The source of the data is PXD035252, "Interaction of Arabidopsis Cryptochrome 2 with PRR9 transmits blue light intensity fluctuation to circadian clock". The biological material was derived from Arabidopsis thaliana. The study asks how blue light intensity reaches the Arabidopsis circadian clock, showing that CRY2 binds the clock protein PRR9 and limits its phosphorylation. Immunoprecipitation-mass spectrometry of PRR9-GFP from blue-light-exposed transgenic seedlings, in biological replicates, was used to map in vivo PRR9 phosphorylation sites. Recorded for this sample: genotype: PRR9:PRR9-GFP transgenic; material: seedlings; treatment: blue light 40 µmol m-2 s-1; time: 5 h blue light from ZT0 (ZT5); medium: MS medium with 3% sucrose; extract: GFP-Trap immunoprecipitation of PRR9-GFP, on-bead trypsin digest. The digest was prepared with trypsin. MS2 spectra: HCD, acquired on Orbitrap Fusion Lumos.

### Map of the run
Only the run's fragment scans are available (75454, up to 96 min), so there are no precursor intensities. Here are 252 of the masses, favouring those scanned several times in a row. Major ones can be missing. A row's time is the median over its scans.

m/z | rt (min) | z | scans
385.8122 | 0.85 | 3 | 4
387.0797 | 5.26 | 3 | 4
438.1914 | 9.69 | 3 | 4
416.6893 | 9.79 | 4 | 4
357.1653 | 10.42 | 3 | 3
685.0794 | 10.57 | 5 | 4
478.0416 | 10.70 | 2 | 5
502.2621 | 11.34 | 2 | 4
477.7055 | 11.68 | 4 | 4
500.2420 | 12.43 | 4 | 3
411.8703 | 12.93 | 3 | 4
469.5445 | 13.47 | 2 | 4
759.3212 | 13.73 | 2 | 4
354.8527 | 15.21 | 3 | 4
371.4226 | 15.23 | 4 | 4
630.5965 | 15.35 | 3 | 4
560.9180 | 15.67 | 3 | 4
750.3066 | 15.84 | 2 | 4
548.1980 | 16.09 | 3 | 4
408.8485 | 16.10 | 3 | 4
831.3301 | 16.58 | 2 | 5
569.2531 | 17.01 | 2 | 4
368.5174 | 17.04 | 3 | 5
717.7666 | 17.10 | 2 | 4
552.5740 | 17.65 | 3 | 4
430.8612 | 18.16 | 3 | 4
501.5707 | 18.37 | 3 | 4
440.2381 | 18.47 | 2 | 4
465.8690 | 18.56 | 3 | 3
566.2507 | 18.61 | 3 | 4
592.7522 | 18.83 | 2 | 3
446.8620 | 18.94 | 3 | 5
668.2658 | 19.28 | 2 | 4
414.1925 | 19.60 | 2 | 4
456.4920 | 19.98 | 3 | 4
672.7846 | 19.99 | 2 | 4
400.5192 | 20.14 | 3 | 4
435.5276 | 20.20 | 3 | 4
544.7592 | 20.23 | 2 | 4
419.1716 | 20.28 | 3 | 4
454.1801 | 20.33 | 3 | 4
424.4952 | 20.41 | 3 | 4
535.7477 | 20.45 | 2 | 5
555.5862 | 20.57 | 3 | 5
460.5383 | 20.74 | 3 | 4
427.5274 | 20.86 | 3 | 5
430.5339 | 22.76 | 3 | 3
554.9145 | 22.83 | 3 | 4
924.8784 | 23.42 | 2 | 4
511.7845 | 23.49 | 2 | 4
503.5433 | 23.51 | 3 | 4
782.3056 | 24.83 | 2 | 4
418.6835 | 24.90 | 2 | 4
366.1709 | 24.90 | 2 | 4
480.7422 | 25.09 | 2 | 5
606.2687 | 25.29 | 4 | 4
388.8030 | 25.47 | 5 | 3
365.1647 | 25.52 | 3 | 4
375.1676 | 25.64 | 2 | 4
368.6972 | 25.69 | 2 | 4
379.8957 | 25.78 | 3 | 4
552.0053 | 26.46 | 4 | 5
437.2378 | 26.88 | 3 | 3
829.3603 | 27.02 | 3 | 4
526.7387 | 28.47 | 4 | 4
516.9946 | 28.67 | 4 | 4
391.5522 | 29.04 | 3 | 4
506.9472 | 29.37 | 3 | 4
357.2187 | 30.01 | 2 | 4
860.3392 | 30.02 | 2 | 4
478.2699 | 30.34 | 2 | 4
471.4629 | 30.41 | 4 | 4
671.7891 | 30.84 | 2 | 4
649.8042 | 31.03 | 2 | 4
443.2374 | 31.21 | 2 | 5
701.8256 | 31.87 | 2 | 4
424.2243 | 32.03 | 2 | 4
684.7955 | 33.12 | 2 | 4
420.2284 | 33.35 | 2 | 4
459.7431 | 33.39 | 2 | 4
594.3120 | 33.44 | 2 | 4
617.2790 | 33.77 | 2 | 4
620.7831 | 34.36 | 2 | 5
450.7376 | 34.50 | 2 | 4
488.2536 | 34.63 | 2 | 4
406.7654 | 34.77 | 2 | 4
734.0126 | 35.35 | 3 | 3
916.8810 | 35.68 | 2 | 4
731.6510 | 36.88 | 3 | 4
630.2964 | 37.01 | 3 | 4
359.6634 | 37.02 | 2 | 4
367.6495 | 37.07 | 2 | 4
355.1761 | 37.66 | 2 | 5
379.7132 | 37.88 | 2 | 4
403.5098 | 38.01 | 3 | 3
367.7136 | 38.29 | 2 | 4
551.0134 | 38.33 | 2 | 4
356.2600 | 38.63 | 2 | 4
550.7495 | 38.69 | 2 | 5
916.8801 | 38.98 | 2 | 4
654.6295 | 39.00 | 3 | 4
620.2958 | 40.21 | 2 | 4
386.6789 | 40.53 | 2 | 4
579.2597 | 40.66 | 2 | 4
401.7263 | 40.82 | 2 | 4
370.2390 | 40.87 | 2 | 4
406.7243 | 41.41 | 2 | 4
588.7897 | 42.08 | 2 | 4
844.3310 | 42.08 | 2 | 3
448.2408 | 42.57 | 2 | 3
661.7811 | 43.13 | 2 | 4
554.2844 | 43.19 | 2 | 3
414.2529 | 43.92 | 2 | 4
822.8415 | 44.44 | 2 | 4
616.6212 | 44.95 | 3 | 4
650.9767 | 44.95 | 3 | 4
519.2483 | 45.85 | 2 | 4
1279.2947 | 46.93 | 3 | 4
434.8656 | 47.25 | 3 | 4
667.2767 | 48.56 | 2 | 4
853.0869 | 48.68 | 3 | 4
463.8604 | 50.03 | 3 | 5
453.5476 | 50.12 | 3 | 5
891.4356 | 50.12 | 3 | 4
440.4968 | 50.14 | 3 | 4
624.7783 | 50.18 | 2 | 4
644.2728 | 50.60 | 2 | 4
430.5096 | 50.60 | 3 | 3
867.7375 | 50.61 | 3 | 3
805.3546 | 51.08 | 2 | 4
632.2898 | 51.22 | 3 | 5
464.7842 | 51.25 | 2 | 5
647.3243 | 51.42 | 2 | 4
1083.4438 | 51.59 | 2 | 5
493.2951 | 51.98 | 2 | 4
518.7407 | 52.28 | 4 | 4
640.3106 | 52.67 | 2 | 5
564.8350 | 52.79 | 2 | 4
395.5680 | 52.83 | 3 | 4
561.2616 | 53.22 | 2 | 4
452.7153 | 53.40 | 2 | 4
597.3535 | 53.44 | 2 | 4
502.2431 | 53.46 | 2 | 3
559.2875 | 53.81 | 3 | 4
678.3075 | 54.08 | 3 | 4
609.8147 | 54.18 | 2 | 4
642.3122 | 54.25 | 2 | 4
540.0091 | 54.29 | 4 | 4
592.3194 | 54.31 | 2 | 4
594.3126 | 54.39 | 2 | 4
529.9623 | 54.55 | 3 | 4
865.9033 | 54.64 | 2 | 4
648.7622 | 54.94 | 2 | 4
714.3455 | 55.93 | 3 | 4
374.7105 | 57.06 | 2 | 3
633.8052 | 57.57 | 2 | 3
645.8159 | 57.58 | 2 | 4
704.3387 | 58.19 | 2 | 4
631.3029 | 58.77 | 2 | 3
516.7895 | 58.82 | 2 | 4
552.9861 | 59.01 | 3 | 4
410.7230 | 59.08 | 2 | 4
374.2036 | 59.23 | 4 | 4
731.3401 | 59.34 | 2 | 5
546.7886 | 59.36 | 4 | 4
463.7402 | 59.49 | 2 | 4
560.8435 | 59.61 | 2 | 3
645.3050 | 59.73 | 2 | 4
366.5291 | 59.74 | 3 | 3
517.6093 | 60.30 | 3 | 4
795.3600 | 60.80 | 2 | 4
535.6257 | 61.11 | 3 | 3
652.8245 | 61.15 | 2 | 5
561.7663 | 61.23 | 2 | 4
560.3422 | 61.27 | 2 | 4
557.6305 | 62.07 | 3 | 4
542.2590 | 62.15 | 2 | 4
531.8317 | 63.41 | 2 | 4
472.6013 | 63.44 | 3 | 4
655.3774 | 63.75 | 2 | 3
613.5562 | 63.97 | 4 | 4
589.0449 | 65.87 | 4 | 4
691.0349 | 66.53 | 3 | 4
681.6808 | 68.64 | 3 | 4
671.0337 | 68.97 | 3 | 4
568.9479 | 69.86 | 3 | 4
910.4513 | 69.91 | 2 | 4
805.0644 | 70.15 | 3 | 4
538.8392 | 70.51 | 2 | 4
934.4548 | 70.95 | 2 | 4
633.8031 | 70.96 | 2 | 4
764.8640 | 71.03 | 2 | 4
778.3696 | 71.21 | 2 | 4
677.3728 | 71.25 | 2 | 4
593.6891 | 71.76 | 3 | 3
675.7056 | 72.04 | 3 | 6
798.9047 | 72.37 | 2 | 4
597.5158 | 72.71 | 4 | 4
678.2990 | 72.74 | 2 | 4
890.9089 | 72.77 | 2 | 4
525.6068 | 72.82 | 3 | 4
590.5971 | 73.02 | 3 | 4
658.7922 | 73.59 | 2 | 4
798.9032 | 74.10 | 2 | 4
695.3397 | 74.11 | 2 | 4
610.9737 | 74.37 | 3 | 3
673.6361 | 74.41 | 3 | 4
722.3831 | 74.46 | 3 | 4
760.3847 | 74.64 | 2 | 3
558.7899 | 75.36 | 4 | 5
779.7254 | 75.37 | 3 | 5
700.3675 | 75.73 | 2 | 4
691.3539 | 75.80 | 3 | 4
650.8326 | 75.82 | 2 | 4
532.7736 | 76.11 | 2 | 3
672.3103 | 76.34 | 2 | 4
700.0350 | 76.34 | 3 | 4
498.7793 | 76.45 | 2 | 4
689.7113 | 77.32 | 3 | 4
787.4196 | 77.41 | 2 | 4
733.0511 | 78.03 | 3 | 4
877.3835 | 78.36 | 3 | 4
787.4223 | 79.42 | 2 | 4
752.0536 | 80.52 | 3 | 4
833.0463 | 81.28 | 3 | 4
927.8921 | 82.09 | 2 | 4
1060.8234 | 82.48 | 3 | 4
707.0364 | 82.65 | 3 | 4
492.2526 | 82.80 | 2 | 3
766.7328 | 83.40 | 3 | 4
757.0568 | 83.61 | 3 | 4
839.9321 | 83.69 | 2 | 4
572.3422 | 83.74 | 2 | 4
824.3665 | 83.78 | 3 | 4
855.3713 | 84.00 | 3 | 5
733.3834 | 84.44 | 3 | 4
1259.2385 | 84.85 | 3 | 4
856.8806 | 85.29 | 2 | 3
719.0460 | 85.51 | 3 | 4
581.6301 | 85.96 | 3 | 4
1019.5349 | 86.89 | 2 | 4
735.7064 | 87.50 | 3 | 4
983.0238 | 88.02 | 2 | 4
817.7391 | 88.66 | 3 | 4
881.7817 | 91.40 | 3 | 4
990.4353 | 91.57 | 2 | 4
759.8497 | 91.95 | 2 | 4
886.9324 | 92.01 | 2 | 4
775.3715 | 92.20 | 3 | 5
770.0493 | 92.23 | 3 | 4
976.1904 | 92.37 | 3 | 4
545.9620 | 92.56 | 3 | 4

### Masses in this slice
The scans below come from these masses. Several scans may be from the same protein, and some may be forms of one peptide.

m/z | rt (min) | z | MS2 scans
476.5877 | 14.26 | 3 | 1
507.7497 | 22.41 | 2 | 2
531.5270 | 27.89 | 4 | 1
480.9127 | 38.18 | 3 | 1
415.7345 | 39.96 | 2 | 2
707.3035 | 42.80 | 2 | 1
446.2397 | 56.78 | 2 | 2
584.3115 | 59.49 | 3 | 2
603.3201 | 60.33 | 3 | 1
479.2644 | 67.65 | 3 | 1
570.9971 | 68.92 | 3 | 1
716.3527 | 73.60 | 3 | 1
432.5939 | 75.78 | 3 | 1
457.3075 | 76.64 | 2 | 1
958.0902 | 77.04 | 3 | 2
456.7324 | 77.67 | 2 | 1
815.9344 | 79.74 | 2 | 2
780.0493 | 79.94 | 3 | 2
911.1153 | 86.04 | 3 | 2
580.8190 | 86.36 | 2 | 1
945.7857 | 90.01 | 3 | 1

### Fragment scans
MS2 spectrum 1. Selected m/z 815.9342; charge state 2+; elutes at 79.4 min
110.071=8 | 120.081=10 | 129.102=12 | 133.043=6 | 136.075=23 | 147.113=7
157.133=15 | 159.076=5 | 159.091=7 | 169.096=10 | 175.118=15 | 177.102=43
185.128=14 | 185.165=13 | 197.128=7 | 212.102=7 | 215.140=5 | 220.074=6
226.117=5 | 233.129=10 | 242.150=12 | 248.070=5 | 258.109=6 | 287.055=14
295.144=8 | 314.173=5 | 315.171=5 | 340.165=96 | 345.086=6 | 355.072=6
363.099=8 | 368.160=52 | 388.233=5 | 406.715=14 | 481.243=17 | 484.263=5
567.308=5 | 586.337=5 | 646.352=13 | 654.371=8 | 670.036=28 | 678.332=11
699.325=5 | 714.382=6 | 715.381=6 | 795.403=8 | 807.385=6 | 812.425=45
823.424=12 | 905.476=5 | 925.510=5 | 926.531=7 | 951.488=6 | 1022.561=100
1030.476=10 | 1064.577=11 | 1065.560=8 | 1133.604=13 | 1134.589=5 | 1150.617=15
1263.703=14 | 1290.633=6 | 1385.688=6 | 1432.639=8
Marked peaks:
* 175.118 = y1
* 388.233 = y4
* 812.425 = y8
* 406.715 = y8 2+
* 925.510 = y9
* 1022.561 = y10
* 1150.617 = y11
* 1263.703 = y12
* 368.160 = b2
* 481.243 = b3
* 795.403 = y8-NH3
* 1133.604 = y11-NH3
* 177.102 = a1
* 340.165 = a2
* 226.117 = internal QP
* 242.150 = internal LQ
* 120.081 = imm. F
* 136.075 = imm. Y
Possible peptides:
1. [Carbamidomethyl]-FYLQPLPPTEAAAR, probability 65%

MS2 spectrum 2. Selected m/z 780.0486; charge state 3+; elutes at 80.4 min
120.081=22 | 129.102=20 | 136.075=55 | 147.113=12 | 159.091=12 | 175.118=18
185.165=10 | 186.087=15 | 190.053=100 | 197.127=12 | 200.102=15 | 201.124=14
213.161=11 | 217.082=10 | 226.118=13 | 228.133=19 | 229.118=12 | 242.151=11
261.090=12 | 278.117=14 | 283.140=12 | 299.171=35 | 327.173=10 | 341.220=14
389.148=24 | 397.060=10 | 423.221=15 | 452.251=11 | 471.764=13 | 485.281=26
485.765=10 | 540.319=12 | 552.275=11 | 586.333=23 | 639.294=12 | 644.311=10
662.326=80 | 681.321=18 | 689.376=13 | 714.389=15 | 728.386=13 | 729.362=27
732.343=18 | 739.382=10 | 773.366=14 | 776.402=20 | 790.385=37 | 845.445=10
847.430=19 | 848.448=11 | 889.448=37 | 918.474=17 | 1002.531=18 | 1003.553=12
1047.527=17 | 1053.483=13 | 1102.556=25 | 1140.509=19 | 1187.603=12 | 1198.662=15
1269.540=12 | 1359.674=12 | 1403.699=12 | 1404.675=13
Marked peaks:
* 147.113 = y1
* 423.221 = y3
* 552.275 = y4
* 639.294 = y5
* 1053.483 = y9
* 1140.509 = y10
* 1269.540 = y11
* 728.386 = b6
* 485.765 = b8 2+
* 129.102 = y1-H2O
* 732.343 = y13-H2O 2+
* 120.081 = imm. F
Possible peptides:
1. KENKIDELVESGEEVSEFEK, probability 90%

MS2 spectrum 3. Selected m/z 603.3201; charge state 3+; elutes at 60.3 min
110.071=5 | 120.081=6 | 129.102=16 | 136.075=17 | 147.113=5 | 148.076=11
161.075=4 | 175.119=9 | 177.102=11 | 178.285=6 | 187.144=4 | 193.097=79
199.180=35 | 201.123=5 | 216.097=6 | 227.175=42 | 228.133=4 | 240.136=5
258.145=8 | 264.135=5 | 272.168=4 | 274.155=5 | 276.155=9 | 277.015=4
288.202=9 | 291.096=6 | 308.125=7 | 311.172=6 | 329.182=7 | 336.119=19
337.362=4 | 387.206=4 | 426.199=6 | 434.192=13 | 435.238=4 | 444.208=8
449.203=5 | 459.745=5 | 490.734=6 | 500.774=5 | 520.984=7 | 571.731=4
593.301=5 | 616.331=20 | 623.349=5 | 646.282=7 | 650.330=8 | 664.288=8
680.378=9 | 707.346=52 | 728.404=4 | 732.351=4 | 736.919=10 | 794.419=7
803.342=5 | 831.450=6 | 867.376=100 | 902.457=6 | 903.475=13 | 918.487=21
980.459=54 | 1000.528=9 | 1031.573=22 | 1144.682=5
Marked peaks:
* 147.113 = y1
* 276.155 = y2
* 616.331 = y5
* 831.450 = y7
* 918.487 = y8
* 459.745 = y8 2+
* 1031.573 = y9
* 623.349 = y11 2+
* 680.378 = y12 2+
* 736.919 = y13 2+
* 336.119 = b2
* 449.203 = b3
* 664.288 = b5
* 129.102 = y1-H2O
* 258.145 = y2-H2O
* 728.404 = y13-NH3 2+
* 646.282 = b5-H2O
* 193.097 = a1
* 308.125 = a2
* 311.172 = internal LNT-H2O
* 329.182 = internal LNT
* 444.208 = internal DLNT
* 136.075 = imm. Y
Possible peptides:
1. [Carbamidomethyl]-YDLNTIISSKPKDEK, probability 70%

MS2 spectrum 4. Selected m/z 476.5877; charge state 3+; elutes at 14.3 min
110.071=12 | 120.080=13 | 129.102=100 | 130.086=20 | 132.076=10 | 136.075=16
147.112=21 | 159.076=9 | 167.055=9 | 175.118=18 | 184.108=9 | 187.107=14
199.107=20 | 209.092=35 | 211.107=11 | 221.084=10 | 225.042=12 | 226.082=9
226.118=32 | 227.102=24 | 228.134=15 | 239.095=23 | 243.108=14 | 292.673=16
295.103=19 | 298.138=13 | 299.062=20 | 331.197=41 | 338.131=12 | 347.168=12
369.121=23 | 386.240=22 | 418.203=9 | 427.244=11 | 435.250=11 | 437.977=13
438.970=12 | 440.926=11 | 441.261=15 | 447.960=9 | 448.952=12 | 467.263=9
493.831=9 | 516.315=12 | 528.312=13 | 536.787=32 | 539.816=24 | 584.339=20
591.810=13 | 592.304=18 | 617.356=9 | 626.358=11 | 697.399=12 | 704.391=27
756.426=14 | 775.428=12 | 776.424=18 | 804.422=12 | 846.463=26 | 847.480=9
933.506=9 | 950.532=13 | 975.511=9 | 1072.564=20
Marked peaks:
* 147.112 = y1
* 331.197 = y3
* 516.315 = y5
* 617.356 = y6
* 704.391 = y7
* 775.428 = y8
* 846.463 = y9
* 975.511 = y10
* 1072.564 = y11
* 536.787 = y11 2+
* 228.134 = b2
* 129.102 = y1-H2O
* 130.086 = y1-NH3
* 591.810 = y12-H2O 2+
* 592.304 = y12-NH3 2+
* 211.107 = b2-NH3
* 298.138 = internal PEA
Possible peptides:
1. INQPEAASTGKPSK, probability 99%

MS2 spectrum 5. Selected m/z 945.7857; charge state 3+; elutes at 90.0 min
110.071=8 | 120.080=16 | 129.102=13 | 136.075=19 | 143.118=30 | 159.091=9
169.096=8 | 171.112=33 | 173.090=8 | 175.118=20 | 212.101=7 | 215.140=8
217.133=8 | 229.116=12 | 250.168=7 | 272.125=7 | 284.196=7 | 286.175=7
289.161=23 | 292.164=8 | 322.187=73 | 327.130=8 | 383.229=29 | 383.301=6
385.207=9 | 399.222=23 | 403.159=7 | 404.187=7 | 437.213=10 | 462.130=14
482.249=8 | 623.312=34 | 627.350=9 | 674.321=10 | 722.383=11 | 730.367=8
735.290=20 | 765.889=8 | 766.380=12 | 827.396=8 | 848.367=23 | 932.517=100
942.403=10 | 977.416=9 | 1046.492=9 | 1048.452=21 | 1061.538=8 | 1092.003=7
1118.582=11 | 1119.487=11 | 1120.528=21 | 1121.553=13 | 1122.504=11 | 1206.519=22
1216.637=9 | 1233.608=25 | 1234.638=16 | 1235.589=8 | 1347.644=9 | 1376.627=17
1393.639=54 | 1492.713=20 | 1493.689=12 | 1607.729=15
Marked peaks:
* 175.118 = y1
* 289.161 = y2
* 404.187 = y3
* 735.290 = y6
* 848.367 = y7
* 977.416 = y8
* 1048.452 = y9
* 1119.487 = y10
* 1206.519 = y11
* 1376.627 = y13
* 1120.528 = b10
* 730.367 = b13 2+
* 765.889 = b14 2+
* 272.125 = internal AAE
* 284.196 = internal LAV
* 385.207 = internal AAEL
* 110.071 = imm. H
* 159.091 = imm. W
Possible peptides:
1. GPALELTHWDPELAVSAAELSEDDNR, probability 90%

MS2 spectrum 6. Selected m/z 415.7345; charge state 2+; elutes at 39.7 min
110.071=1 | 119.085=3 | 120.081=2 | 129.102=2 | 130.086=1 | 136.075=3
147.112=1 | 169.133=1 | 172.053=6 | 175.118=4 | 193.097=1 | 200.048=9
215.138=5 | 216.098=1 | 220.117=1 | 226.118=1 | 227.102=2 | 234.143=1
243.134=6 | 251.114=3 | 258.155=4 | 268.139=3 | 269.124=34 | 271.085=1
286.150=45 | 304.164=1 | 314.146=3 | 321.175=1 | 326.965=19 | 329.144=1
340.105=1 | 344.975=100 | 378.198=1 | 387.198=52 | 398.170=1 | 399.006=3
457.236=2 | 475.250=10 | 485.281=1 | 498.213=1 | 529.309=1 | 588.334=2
Marked peaks:
* 147.112 = y1
* 234.143 = y2
* 321.175 = y3
* 378.198 = y4
* 475.250 = y5
* 588.334 = y6
* 243.134 = b2
* 129.102 = y1-H2O
* 130.086 = y1-NH3
* 457.236 = y5-H2O
* 215.138 = a2
Possible peptides:
1. IEIPGSSK, probability 90%

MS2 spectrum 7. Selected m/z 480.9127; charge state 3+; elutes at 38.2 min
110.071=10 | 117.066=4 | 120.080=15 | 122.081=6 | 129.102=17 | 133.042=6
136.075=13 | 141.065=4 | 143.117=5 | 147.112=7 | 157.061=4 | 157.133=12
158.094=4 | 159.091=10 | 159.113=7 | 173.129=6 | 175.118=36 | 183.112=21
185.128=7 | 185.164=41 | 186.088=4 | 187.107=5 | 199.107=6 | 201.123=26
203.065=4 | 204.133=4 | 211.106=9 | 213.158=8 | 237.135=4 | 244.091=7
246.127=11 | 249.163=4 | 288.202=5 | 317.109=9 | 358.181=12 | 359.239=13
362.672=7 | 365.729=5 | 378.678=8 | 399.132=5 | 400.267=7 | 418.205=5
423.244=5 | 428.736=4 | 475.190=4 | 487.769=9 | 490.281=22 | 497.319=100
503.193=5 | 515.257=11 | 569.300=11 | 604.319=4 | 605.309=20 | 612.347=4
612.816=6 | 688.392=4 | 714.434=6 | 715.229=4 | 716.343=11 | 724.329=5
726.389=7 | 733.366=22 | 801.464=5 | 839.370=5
Marked peaks:
* 175.118 = y1
* 400.267 = y3
* 497.319 = y4
* 249.163 = y4 2+
* 612.347 = y5
* 726.389 = y6
* 213.158 = b2
* 158.094 = y1-NH3
* 185.164 = a2
* 317.109 = internal SDN
* 159.091 = imm. W
Possible peptides:
1. IVSDNWNDPPKR, probability 90%

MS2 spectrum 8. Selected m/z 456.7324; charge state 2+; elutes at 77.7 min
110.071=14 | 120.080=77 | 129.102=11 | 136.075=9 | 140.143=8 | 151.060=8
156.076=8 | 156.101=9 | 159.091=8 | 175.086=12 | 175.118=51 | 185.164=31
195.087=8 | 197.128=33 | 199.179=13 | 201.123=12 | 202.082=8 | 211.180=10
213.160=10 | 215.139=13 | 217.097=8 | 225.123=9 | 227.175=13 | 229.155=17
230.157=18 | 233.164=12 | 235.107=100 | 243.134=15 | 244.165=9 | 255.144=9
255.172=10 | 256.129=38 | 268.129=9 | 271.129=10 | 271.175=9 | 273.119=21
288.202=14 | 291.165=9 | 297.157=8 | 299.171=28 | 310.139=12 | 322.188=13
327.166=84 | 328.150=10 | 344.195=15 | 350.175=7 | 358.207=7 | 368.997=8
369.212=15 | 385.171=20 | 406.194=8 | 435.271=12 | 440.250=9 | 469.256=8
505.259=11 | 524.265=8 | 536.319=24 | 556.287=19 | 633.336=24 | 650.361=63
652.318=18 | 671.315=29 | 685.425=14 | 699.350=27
Marked peaks:
* 175.118 = y1
* 288.202 = y2
* 435.271 = y3
* 536.319 = y4
* 650.361 = y5
* 271.175 = y2-NH3
* 633.336 = y5-NH3
* 235.107 = a2
* 120.080 = imm. F
Possible peptides:
1. DFNTFLR, probability 95%

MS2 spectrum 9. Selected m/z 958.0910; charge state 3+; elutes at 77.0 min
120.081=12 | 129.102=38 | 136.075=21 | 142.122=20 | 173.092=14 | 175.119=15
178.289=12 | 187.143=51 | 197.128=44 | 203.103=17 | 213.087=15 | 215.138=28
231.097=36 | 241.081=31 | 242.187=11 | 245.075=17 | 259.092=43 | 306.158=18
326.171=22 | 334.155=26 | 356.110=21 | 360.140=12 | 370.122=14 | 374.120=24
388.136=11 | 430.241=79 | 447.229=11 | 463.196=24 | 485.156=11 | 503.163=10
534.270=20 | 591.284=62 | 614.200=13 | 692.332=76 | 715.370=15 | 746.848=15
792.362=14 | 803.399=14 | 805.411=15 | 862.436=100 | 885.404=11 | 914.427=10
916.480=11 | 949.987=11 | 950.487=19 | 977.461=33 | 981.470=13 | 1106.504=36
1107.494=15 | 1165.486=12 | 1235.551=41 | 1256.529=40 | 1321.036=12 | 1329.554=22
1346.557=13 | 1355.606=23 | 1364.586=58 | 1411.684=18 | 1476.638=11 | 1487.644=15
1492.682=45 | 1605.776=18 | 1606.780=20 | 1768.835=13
Marked peaks:
* 175.119 = y1
* 447.229 = y4
* 534.270 = y5
* 591.284 = y6
* 692.332 = y7
* 805.411 = y8
* 862.436 = y9
* 977.461 = y10
* 1106.504 = y11
* 1235.551 = y12
* 1364.586 = y13
* 1492.682 = y14
* 746.848 = y14 2+
* 1605.776 = y15
* 803.399 = y15 2+
* 1768.835 = y16
* 1329.554 = y23 2+
* 215.138 = b2
* 1256.529 = y22-NH3 2+
* 1321.036 = y23-NH3 2+
* 197.128 = b2-H2O
* 326.171 = b3-H2O
* 187.143 = a2
* 203.103 = internal TE-CO
* 213.087 = internal TE-H2O
* 231.097 = internal TE
* 241.081 = internal EE-H2O
* 242.187 = internal LK
* 245.075 = internal ED
* 259.092 = internal EE
* 356.110 = internal EED-H2O
* 360.140 = internal TEE
* 370.122 = internal EEE-H2O
* 374.120 = internal EED
* 388.136 = internal EEE
* 503.163 = internal EEED
* 136.075 = imm. Y
* 1606.780 = y15 M+1
Possible peptides:
1. ITEEEEDEEYLKEEEDGLTGSGNTR, probability 99%

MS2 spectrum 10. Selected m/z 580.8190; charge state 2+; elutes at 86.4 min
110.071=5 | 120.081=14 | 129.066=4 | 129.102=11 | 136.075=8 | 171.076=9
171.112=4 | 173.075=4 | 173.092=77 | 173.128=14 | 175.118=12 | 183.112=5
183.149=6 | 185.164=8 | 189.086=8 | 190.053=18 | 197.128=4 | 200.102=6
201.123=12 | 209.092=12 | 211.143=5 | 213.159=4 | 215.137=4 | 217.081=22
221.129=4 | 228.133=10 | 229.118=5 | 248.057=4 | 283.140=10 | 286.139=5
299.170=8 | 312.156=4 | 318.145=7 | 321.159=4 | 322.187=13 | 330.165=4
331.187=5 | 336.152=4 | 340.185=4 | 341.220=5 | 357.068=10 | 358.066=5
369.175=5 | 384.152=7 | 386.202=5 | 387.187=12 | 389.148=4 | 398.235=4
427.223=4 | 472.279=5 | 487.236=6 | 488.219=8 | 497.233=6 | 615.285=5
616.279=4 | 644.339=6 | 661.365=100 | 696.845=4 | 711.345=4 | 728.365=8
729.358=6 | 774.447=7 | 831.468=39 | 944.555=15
Marked peaks:
* 175.118 = y1
* 322.187 = y2
* 661.365 = y5
* 331.187 = y5 2+
* 774.447 = y6
* 831.468 = y7
* 944.555 = y8
* 217.081 = b2
* 330.165 = b3
* 387.187 = b4
* 644.339 = y5-NH3
* 312.156 = b3-H2O
* 369.175 = b4-H2O
* 189.086 = a2
* 171.112 = internal LG
* 183.149 = internal LP-CO
* 201.123 = internal DL-CO
* 211.143 = internal LP
* 229.118 = internal DL
* 286.139 = internal DLG
* 340.185 = internal PLE
* 120.081 = imm. F
Possible peptides:
1. TDLGLPLEFR, probability 99%

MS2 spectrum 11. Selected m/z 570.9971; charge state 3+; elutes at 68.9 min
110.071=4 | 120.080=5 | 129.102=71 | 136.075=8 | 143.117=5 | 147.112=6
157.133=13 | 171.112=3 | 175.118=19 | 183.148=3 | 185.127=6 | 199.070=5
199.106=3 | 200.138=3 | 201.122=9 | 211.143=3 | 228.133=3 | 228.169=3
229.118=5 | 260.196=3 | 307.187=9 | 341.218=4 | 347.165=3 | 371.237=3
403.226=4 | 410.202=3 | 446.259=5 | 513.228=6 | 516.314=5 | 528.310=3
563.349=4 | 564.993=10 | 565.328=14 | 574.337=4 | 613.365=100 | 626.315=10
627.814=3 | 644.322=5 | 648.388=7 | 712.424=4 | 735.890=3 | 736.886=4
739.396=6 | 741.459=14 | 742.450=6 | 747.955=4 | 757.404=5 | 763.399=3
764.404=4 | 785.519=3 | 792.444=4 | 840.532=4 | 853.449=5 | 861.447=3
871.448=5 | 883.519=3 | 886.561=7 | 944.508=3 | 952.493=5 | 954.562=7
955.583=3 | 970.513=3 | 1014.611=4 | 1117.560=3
Marked peaks:
* 175.118 = y1
* 403.226 = y3
* 516.314 = y4
* 613.365 = y5
* 307.187 = y5 2+
* 741.459 = y6
* 371.237 = y6 2+
* 840.532 = y7
* 954.562 = y8
* 648.388 = y11 2+
* 712.424 = y12 2+
* 747.955 = y13 2+
* 644.322 = b6
* 757.404 = b7
* 871.448 = b8
* 970.513 = b9
* 199.070 = b2-H2O
* 513.228 = b5-H2O
* 626.315 = b6-H2O
* 739.396 = b7-H2O
* 853.449 = b8-H2O
* 952.493 = b9-H2O
* 564.993 = precursor-H2O 3+
* 565.328 = precursor-NH3 3+
* 183.148 = internal PL-CO
* 200.138 = internal AK
* 201.122 = internal DI-CO
* 211.143 = internal PL
* 228.133 = internal IN
* 228.169 = internal VK
* 229.118 = internal DI
* 341.218 = internal IIN
Possible peptides:
1. ESAKDIINVKPLIDR, probability 99%

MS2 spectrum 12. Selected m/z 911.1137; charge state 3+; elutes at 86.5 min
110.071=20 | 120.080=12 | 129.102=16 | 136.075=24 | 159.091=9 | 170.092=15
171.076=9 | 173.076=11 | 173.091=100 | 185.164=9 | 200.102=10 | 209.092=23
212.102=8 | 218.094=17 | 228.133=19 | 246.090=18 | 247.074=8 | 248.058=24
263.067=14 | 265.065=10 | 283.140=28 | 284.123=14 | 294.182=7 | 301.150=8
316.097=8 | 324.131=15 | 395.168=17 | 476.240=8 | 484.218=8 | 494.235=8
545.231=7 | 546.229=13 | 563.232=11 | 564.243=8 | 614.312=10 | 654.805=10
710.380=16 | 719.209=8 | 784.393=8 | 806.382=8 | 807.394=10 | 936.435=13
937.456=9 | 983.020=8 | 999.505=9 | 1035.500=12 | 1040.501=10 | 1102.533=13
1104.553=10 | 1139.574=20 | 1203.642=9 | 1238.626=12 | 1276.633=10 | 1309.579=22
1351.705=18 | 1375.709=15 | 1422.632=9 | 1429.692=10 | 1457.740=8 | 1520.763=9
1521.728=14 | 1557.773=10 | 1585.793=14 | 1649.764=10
Marked peaks: -
Possible peptides: no peptide assigned

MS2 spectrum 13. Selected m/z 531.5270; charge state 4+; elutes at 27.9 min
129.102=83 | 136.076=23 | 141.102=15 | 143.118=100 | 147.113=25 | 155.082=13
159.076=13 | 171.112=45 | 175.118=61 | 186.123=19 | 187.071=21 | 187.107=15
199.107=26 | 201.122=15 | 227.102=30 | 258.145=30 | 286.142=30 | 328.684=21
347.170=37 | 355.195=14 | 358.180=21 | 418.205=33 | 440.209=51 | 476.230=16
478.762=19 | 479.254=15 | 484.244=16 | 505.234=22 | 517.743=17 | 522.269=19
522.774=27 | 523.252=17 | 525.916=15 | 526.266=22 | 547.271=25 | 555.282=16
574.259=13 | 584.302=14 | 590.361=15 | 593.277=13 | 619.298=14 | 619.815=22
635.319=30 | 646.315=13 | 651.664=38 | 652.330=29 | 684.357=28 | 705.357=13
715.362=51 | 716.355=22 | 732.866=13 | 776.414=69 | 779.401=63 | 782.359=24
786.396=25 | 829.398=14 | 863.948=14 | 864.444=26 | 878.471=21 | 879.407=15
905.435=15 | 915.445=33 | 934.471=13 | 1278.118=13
Marked peaks:
* 147.113 = y1
* 476.230 = y4
* 547.271 = y5
* 715.362 = y7
* 358.180 = y7 2+
* 786.396 = y8
* 915.445 = y9
* 522.269 = y10 2+
* 635.319 = y12 2+
* 863.948 = y16 2+
* 651.664 = y18 3+
* 171.112 = b2
* 129.102 = y1-H2O
* 258.145 = y2-H2O
* 143.118 = a2
* 355.195 = internal PEK
* 440.209 = internal PAAEA
* 652.330 = internal PEKEAP
* 684.357 = internal PEKEVT
* 864.444 = y16 2+ M+1
Possible peptides:
1. AVPEKEVTPEKEAPAAEAEK, probability 99%

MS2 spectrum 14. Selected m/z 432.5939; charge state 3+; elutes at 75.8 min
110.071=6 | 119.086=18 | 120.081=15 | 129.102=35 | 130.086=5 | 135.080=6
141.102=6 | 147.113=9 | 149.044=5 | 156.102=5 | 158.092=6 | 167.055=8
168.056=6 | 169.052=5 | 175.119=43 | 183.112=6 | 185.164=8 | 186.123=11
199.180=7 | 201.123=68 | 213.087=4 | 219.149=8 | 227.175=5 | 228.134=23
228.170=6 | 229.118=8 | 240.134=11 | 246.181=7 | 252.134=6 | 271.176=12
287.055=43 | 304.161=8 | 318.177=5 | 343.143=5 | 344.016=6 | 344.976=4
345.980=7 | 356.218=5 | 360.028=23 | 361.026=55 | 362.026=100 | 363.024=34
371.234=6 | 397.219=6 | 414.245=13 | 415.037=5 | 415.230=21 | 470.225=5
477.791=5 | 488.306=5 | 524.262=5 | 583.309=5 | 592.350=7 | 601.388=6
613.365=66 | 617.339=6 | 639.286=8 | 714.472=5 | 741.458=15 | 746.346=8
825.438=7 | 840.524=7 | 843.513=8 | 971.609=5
Relative to scan 11, the neutral mass is about 415.21 Da lighter. Shared peaks include scan 11's y1, y5, y6, y6 2+ and y7. Shifted by that mass: that scan's b6 to 229.118 (b2 here).
Marked peaks:
* 175.119 = y1
* 613.365 = y5
* 741.458 = y6
* 371.234 = y6 2+
* 840.524 = y7
* 477.791 = y8 2+
* 229.118 = b2
* 158.092 = y1-NH3
* 201.123 = a2
Possible peptides:
1. DIINVKPLIDR, probability 99%
Looks chimeric with: IPDKEILEIVK/3 at m/z 432.93, with y1 147.113, y2 246.181, y4 488.306, b5 583.309, y5 601.388, y6 714.472, y7 843.513, y8 971.609

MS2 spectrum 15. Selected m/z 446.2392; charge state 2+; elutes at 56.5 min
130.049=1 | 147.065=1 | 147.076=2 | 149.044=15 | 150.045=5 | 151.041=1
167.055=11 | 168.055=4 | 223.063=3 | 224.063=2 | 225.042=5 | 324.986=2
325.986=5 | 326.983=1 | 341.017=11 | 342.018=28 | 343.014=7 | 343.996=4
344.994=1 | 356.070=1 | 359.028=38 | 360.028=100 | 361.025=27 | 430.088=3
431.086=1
Marked peaks: -
Possible peptides: no peptide assigned

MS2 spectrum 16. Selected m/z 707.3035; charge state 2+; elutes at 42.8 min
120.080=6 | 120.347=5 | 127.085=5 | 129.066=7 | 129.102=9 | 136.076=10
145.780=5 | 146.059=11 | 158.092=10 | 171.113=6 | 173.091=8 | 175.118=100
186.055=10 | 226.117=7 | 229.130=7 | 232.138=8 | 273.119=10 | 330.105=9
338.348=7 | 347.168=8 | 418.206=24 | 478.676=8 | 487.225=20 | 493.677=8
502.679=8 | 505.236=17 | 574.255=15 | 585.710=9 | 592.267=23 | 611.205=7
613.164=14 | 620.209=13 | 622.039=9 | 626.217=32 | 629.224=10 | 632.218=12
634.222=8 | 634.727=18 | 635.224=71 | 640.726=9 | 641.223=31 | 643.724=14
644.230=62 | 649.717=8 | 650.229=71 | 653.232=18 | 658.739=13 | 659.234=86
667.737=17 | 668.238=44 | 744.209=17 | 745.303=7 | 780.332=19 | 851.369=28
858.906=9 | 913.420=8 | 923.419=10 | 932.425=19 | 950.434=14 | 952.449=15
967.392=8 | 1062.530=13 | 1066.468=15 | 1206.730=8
Marked peaks: -
Possible peptides: unidentified

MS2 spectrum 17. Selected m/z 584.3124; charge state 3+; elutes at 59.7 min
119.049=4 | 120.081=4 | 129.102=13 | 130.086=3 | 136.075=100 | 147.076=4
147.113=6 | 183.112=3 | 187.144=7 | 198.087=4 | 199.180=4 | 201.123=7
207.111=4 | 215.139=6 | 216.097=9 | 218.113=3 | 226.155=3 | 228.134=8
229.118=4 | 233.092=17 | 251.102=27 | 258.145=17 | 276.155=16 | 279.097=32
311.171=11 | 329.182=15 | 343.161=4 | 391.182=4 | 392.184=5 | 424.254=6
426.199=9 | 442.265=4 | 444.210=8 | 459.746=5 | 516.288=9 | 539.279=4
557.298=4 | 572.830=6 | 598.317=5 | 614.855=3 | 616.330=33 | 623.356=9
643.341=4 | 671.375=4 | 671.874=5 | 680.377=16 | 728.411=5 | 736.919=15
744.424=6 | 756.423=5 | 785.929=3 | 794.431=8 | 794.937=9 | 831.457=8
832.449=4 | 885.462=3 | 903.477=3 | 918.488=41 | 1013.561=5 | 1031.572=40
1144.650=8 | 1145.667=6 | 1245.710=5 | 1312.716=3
Marked peaks:
* 147.113 = y1
* 276.155 = y2
* 391.182 = y3
* 616.330 = y5
* 744.424 = y6
* 831.457 = y7
* 918.488 = y8
* 459.746 = y8 2+
* 1031.572 = y9
* 516.288 = y9 2+
* 1144.650 = y10
* 572.830 = y10 2+
* 1245.710 = y11
* 623.356 = y11 2+
* 680.377 = y12 2+
* 736.919 = y13 2+
* 794.431 = y14 2+
* 279.097 = b2
* 392.184 = b3
* 129.102 = y1-H2O
* 130.086 = y1-NH3
* 258.145 = y2-H2O
* 598.317 = y5-H2O
* 1013.561 = y9-H2O
* 671.375 = y12-H2O 2+
* 728.411 = y13-NH3 2+
* 671.874 = b12-H2O 2+
* 251.102 = a2
* 183.112 = internal IS-H2O
* 187.144 = internal TI-CO
* 198.087 = internal NT-H2O
* 201.123 = internal IS
* 215.139 = internal TI
* 216.097 = internal NT
* 226.155 = internal KP
* 228.134 = internal LN
* 229.118 = internal DL
* 311.171 = internal LNT-H2O
* 329.182 = internal LNT
* 343.161 = internal DLN
* 442.265 = internal LNTI
* 444.210 = internal DLNT
* 136.075 = imm. Y
* 794.937 = y14 2+ M+1
Possible peptides:
1. YDLNTIISSKPKDEK, probability 99%

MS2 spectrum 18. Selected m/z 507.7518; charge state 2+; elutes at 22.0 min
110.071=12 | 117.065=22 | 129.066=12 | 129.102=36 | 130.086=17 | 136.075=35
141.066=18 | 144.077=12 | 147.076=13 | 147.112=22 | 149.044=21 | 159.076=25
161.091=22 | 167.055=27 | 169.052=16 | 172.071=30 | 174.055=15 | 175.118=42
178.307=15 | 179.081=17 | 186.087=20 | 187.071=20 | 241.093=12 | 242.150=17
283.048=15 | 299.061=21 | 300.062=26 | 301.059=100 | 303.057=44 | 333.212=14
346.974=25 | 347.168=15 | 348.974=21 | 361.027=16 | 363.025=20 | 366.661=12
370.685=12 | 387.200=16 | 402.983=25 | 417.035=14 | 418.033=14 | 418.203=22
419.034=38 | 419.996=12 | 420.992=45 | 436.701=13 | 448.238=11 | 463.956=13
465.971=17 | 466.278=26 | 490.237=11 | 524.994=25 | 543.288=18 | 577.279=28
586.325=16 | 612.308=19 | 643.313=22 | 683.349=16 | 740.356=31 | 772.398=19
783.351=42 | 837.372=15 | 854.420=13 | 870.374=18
Marked peaks: -
Possible peptides: no peptide assigned

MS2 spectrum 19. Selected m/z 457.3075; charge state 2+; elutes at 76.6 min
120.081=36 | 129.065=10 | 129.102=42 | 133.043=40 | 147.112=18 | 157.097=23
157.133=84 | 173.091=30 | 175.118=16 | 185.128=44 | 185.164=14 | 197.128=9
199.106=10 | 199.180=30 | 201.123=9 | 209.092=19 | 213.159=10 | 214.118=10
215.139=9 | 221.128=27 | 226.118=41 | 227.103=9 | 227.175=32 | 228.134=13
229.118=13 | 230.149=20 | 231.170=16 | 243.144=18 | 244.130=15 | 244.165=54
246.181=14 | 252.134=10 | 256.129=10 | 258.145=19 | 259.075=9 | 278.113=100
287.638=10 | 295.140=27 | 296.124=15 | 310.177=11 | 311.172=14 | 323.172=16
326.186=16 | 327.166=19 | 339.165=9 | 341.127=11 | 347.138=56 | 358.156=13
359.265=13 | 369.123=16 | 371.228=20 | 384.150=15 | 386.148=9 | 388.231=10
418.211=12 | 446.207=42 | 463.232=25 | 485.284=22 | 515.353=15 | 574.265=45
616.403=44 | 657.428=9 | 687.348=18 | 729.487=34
Marked peaks:
* 147.112 = y1
* 246.181 = y2
* 359.265 = y3
* 515.353 = y5
* 616.403 = y6
* 729.487 = y7
* 185.128 = b2
* 129.102 = y1-H2O
* 157.133 = a2
Possible peptides:
1. ALLTGVLVK, probability 99%

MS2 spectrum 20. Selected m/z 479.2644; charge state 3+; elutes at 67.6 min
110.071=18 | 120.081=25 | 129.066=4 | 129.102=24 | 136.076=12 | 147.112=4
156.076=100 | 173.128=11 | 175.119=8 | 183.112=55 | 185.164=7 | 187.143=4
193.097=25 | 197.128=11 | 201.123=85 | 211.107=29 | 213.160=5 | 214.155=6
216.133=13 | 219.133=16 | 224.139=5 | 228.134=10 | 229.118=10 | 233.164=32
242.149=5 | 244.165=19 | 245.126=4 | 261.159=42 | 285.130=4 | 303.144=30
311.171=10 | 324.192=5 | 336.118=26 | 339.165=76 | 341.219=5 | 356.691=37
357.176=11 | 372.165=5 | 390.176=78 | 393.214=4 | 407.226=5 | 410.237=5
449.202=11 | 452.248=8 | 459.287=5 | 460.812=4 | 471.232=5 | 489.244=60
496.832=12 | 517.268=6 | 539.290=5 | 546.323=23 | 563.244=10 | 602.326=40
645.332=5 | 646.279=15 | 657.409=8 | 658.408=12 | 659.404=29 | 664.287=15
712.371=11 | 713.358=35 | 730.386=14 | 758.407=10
Marked peaks:
* 147.112 = y1
* 244.165 = y2
* 459.287 = y4
* 546.323 = y5
* 659.404 = y6
* 336.118 = b2
* 449.202 = b3
* 563.244 = b4
* 664.287 = b5
* 645.332 = b11 2+
* 129.102 = y1-H2O
* 646.279 = b5-H2O
* 193.097 = a1
* 136.076 = imm. Y
Possible peptides:
1. [Carbamidomethyl]-YDLNTIISSKPK, probability 70%

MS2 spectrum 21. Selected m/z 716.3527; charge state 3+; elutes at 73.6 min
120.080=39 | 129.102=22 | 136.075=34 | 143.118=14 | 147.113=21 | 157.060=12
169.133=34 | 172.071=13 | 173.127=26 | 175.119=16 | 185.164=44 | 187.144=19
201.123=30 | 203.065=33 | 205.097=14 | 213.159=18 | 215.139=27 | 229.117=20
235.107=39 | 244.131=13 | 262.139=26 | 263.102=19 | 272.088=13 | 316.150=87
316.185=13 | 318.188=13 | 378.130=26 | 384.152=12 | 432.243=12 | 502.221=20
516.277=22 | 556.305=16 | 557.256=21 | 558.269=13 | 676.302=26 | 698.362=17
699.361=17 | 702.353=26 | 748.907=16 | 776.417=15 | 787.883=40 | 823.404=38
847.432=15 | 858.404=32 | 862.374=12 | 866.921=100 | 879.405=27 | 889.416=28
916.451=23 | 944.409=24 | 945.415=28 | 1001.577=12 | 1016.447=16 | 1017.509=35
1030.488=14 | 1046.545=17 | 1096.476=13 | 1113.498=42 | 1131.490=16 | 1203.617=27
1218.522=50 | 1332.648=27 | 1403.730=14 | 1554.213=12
Marked peaks:
* 147.113 = y1
* 262.139 = y2
* 432.243 = y4
* 889.416 = y8
* 1017.509 = y9
* 1203.617 = y11
* 1332.648 = y12
* 702.353 = y13 2+
* 787.883 = y15 2+
* 823.404 = y16 2+
* 866.921 = y17 2+
* 916.451 = y18 2+
* 203.065 = b2
* 316.150 = b3
* 858.404 = b17 2+
* 129.102 = y1-H2O
* 244.131 = y2-H2O
* 1113.498 = b12-NH3
Possible peptides:
1. SDLVSAGNAESVKDDLNGLDK, probability 99%

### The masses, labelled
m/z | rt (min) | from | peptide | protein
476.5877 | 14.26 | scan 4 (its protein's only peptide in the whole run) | INQPEAASTGKPSK | hypothetical protein (A0A7G2EED8) (rests on one peptide)
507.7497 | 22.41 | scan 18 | unknown | -
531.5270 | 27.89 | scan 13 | AVPEKEVTPEKEAPAAEAEK | PATL1
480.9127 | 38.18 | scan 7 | IVSDNWNDPPKR | CHR11
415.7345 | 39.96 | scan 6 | IEIPGSSK | RBD1
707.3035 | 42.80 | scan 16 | unknown | -
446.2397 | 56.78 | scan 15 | unknown | -
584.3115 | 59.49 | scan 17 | YDLNTIISSKPKDEK | PSBQ1
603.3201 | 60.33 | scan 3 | [Carbamidomethyl]-YDLNTIISSKPKDEK (uncertain) | PSBQ1, if the peptide is right
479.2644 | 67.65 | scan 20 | [Carbamidomethyl]-YDLNTIISSKPK (uncertain) | PSBQ1, if the peptide is right
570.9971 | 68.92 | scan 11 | ESAKDIINVKPLIDR | PSBQ1
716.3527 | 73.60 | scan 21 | SDLVSAGNAESVKDDLNGLDK | Signal recognition particle subunit SRP68 (A0A654GEA1)
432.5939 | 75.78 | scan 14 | DIINVKPLIDR | PSBQ1
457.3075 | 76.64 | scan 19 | ALLTGVLVK | RBD1
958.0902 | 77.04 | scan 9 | ITEEEEDEEYLKEEEDGLTGSGNTR | CHR11
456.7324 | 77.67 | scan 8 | DFNTFLR | CHR11
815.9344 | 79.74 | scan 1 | [Carbamidomethyl]-FYLQPLPPTEAAAR (uncertain) | PSBQ1, if the peptide is right
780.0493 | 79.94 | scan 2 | KENKIDELVESGEEVSEFEK | PATL1
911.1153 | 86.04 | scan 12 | unknown | -
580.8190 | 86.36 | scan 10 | TDLGLPLEFR | At4g01037
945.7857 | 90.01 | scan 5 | GPALELTHWDPELAVSAAELSEDDNR | At4g01037

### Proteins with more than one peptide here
- Scans 2 and 13: 2 peptides of Patellin-1 (PATL1, Q56WK6). These scans cover residues 49-68 and 285-304 of its 573 residues.
- Scans 5 and 10: 2 peptides of Protein WHAT'S THIS FACTOR 1 homolog, chloroplastic (At4g01037, A0MFS5). These scans cover residues 205-214 and 233-258 of its 528 residues.
- Scans 6 and 19: 2 peptides of RNA-binding (RRM/RBD/RNP motifs) family protein (RBD1, Q84JK1). These scans cover residues 502-509 and 517-525 of its 538 residues.
- Scans 7, 8 and 9: 3 peptides of ISWI chromatin-remodeling complex ATPase CHR11 (CHR11, Q8RWY3). These scans cover residues 153-177, 733-744 and 849-855 of its 1056 residues.
- Scans 11, 14 and 17: 3 peptides of Oxygen-evolving enhancer protein 3-1, chloroplastic (PSBQ1, Q9XFT3). These scans cover residues 129-143 and 162-176 of its 224 residues. Scans 1, 3 and 20 may belong here too.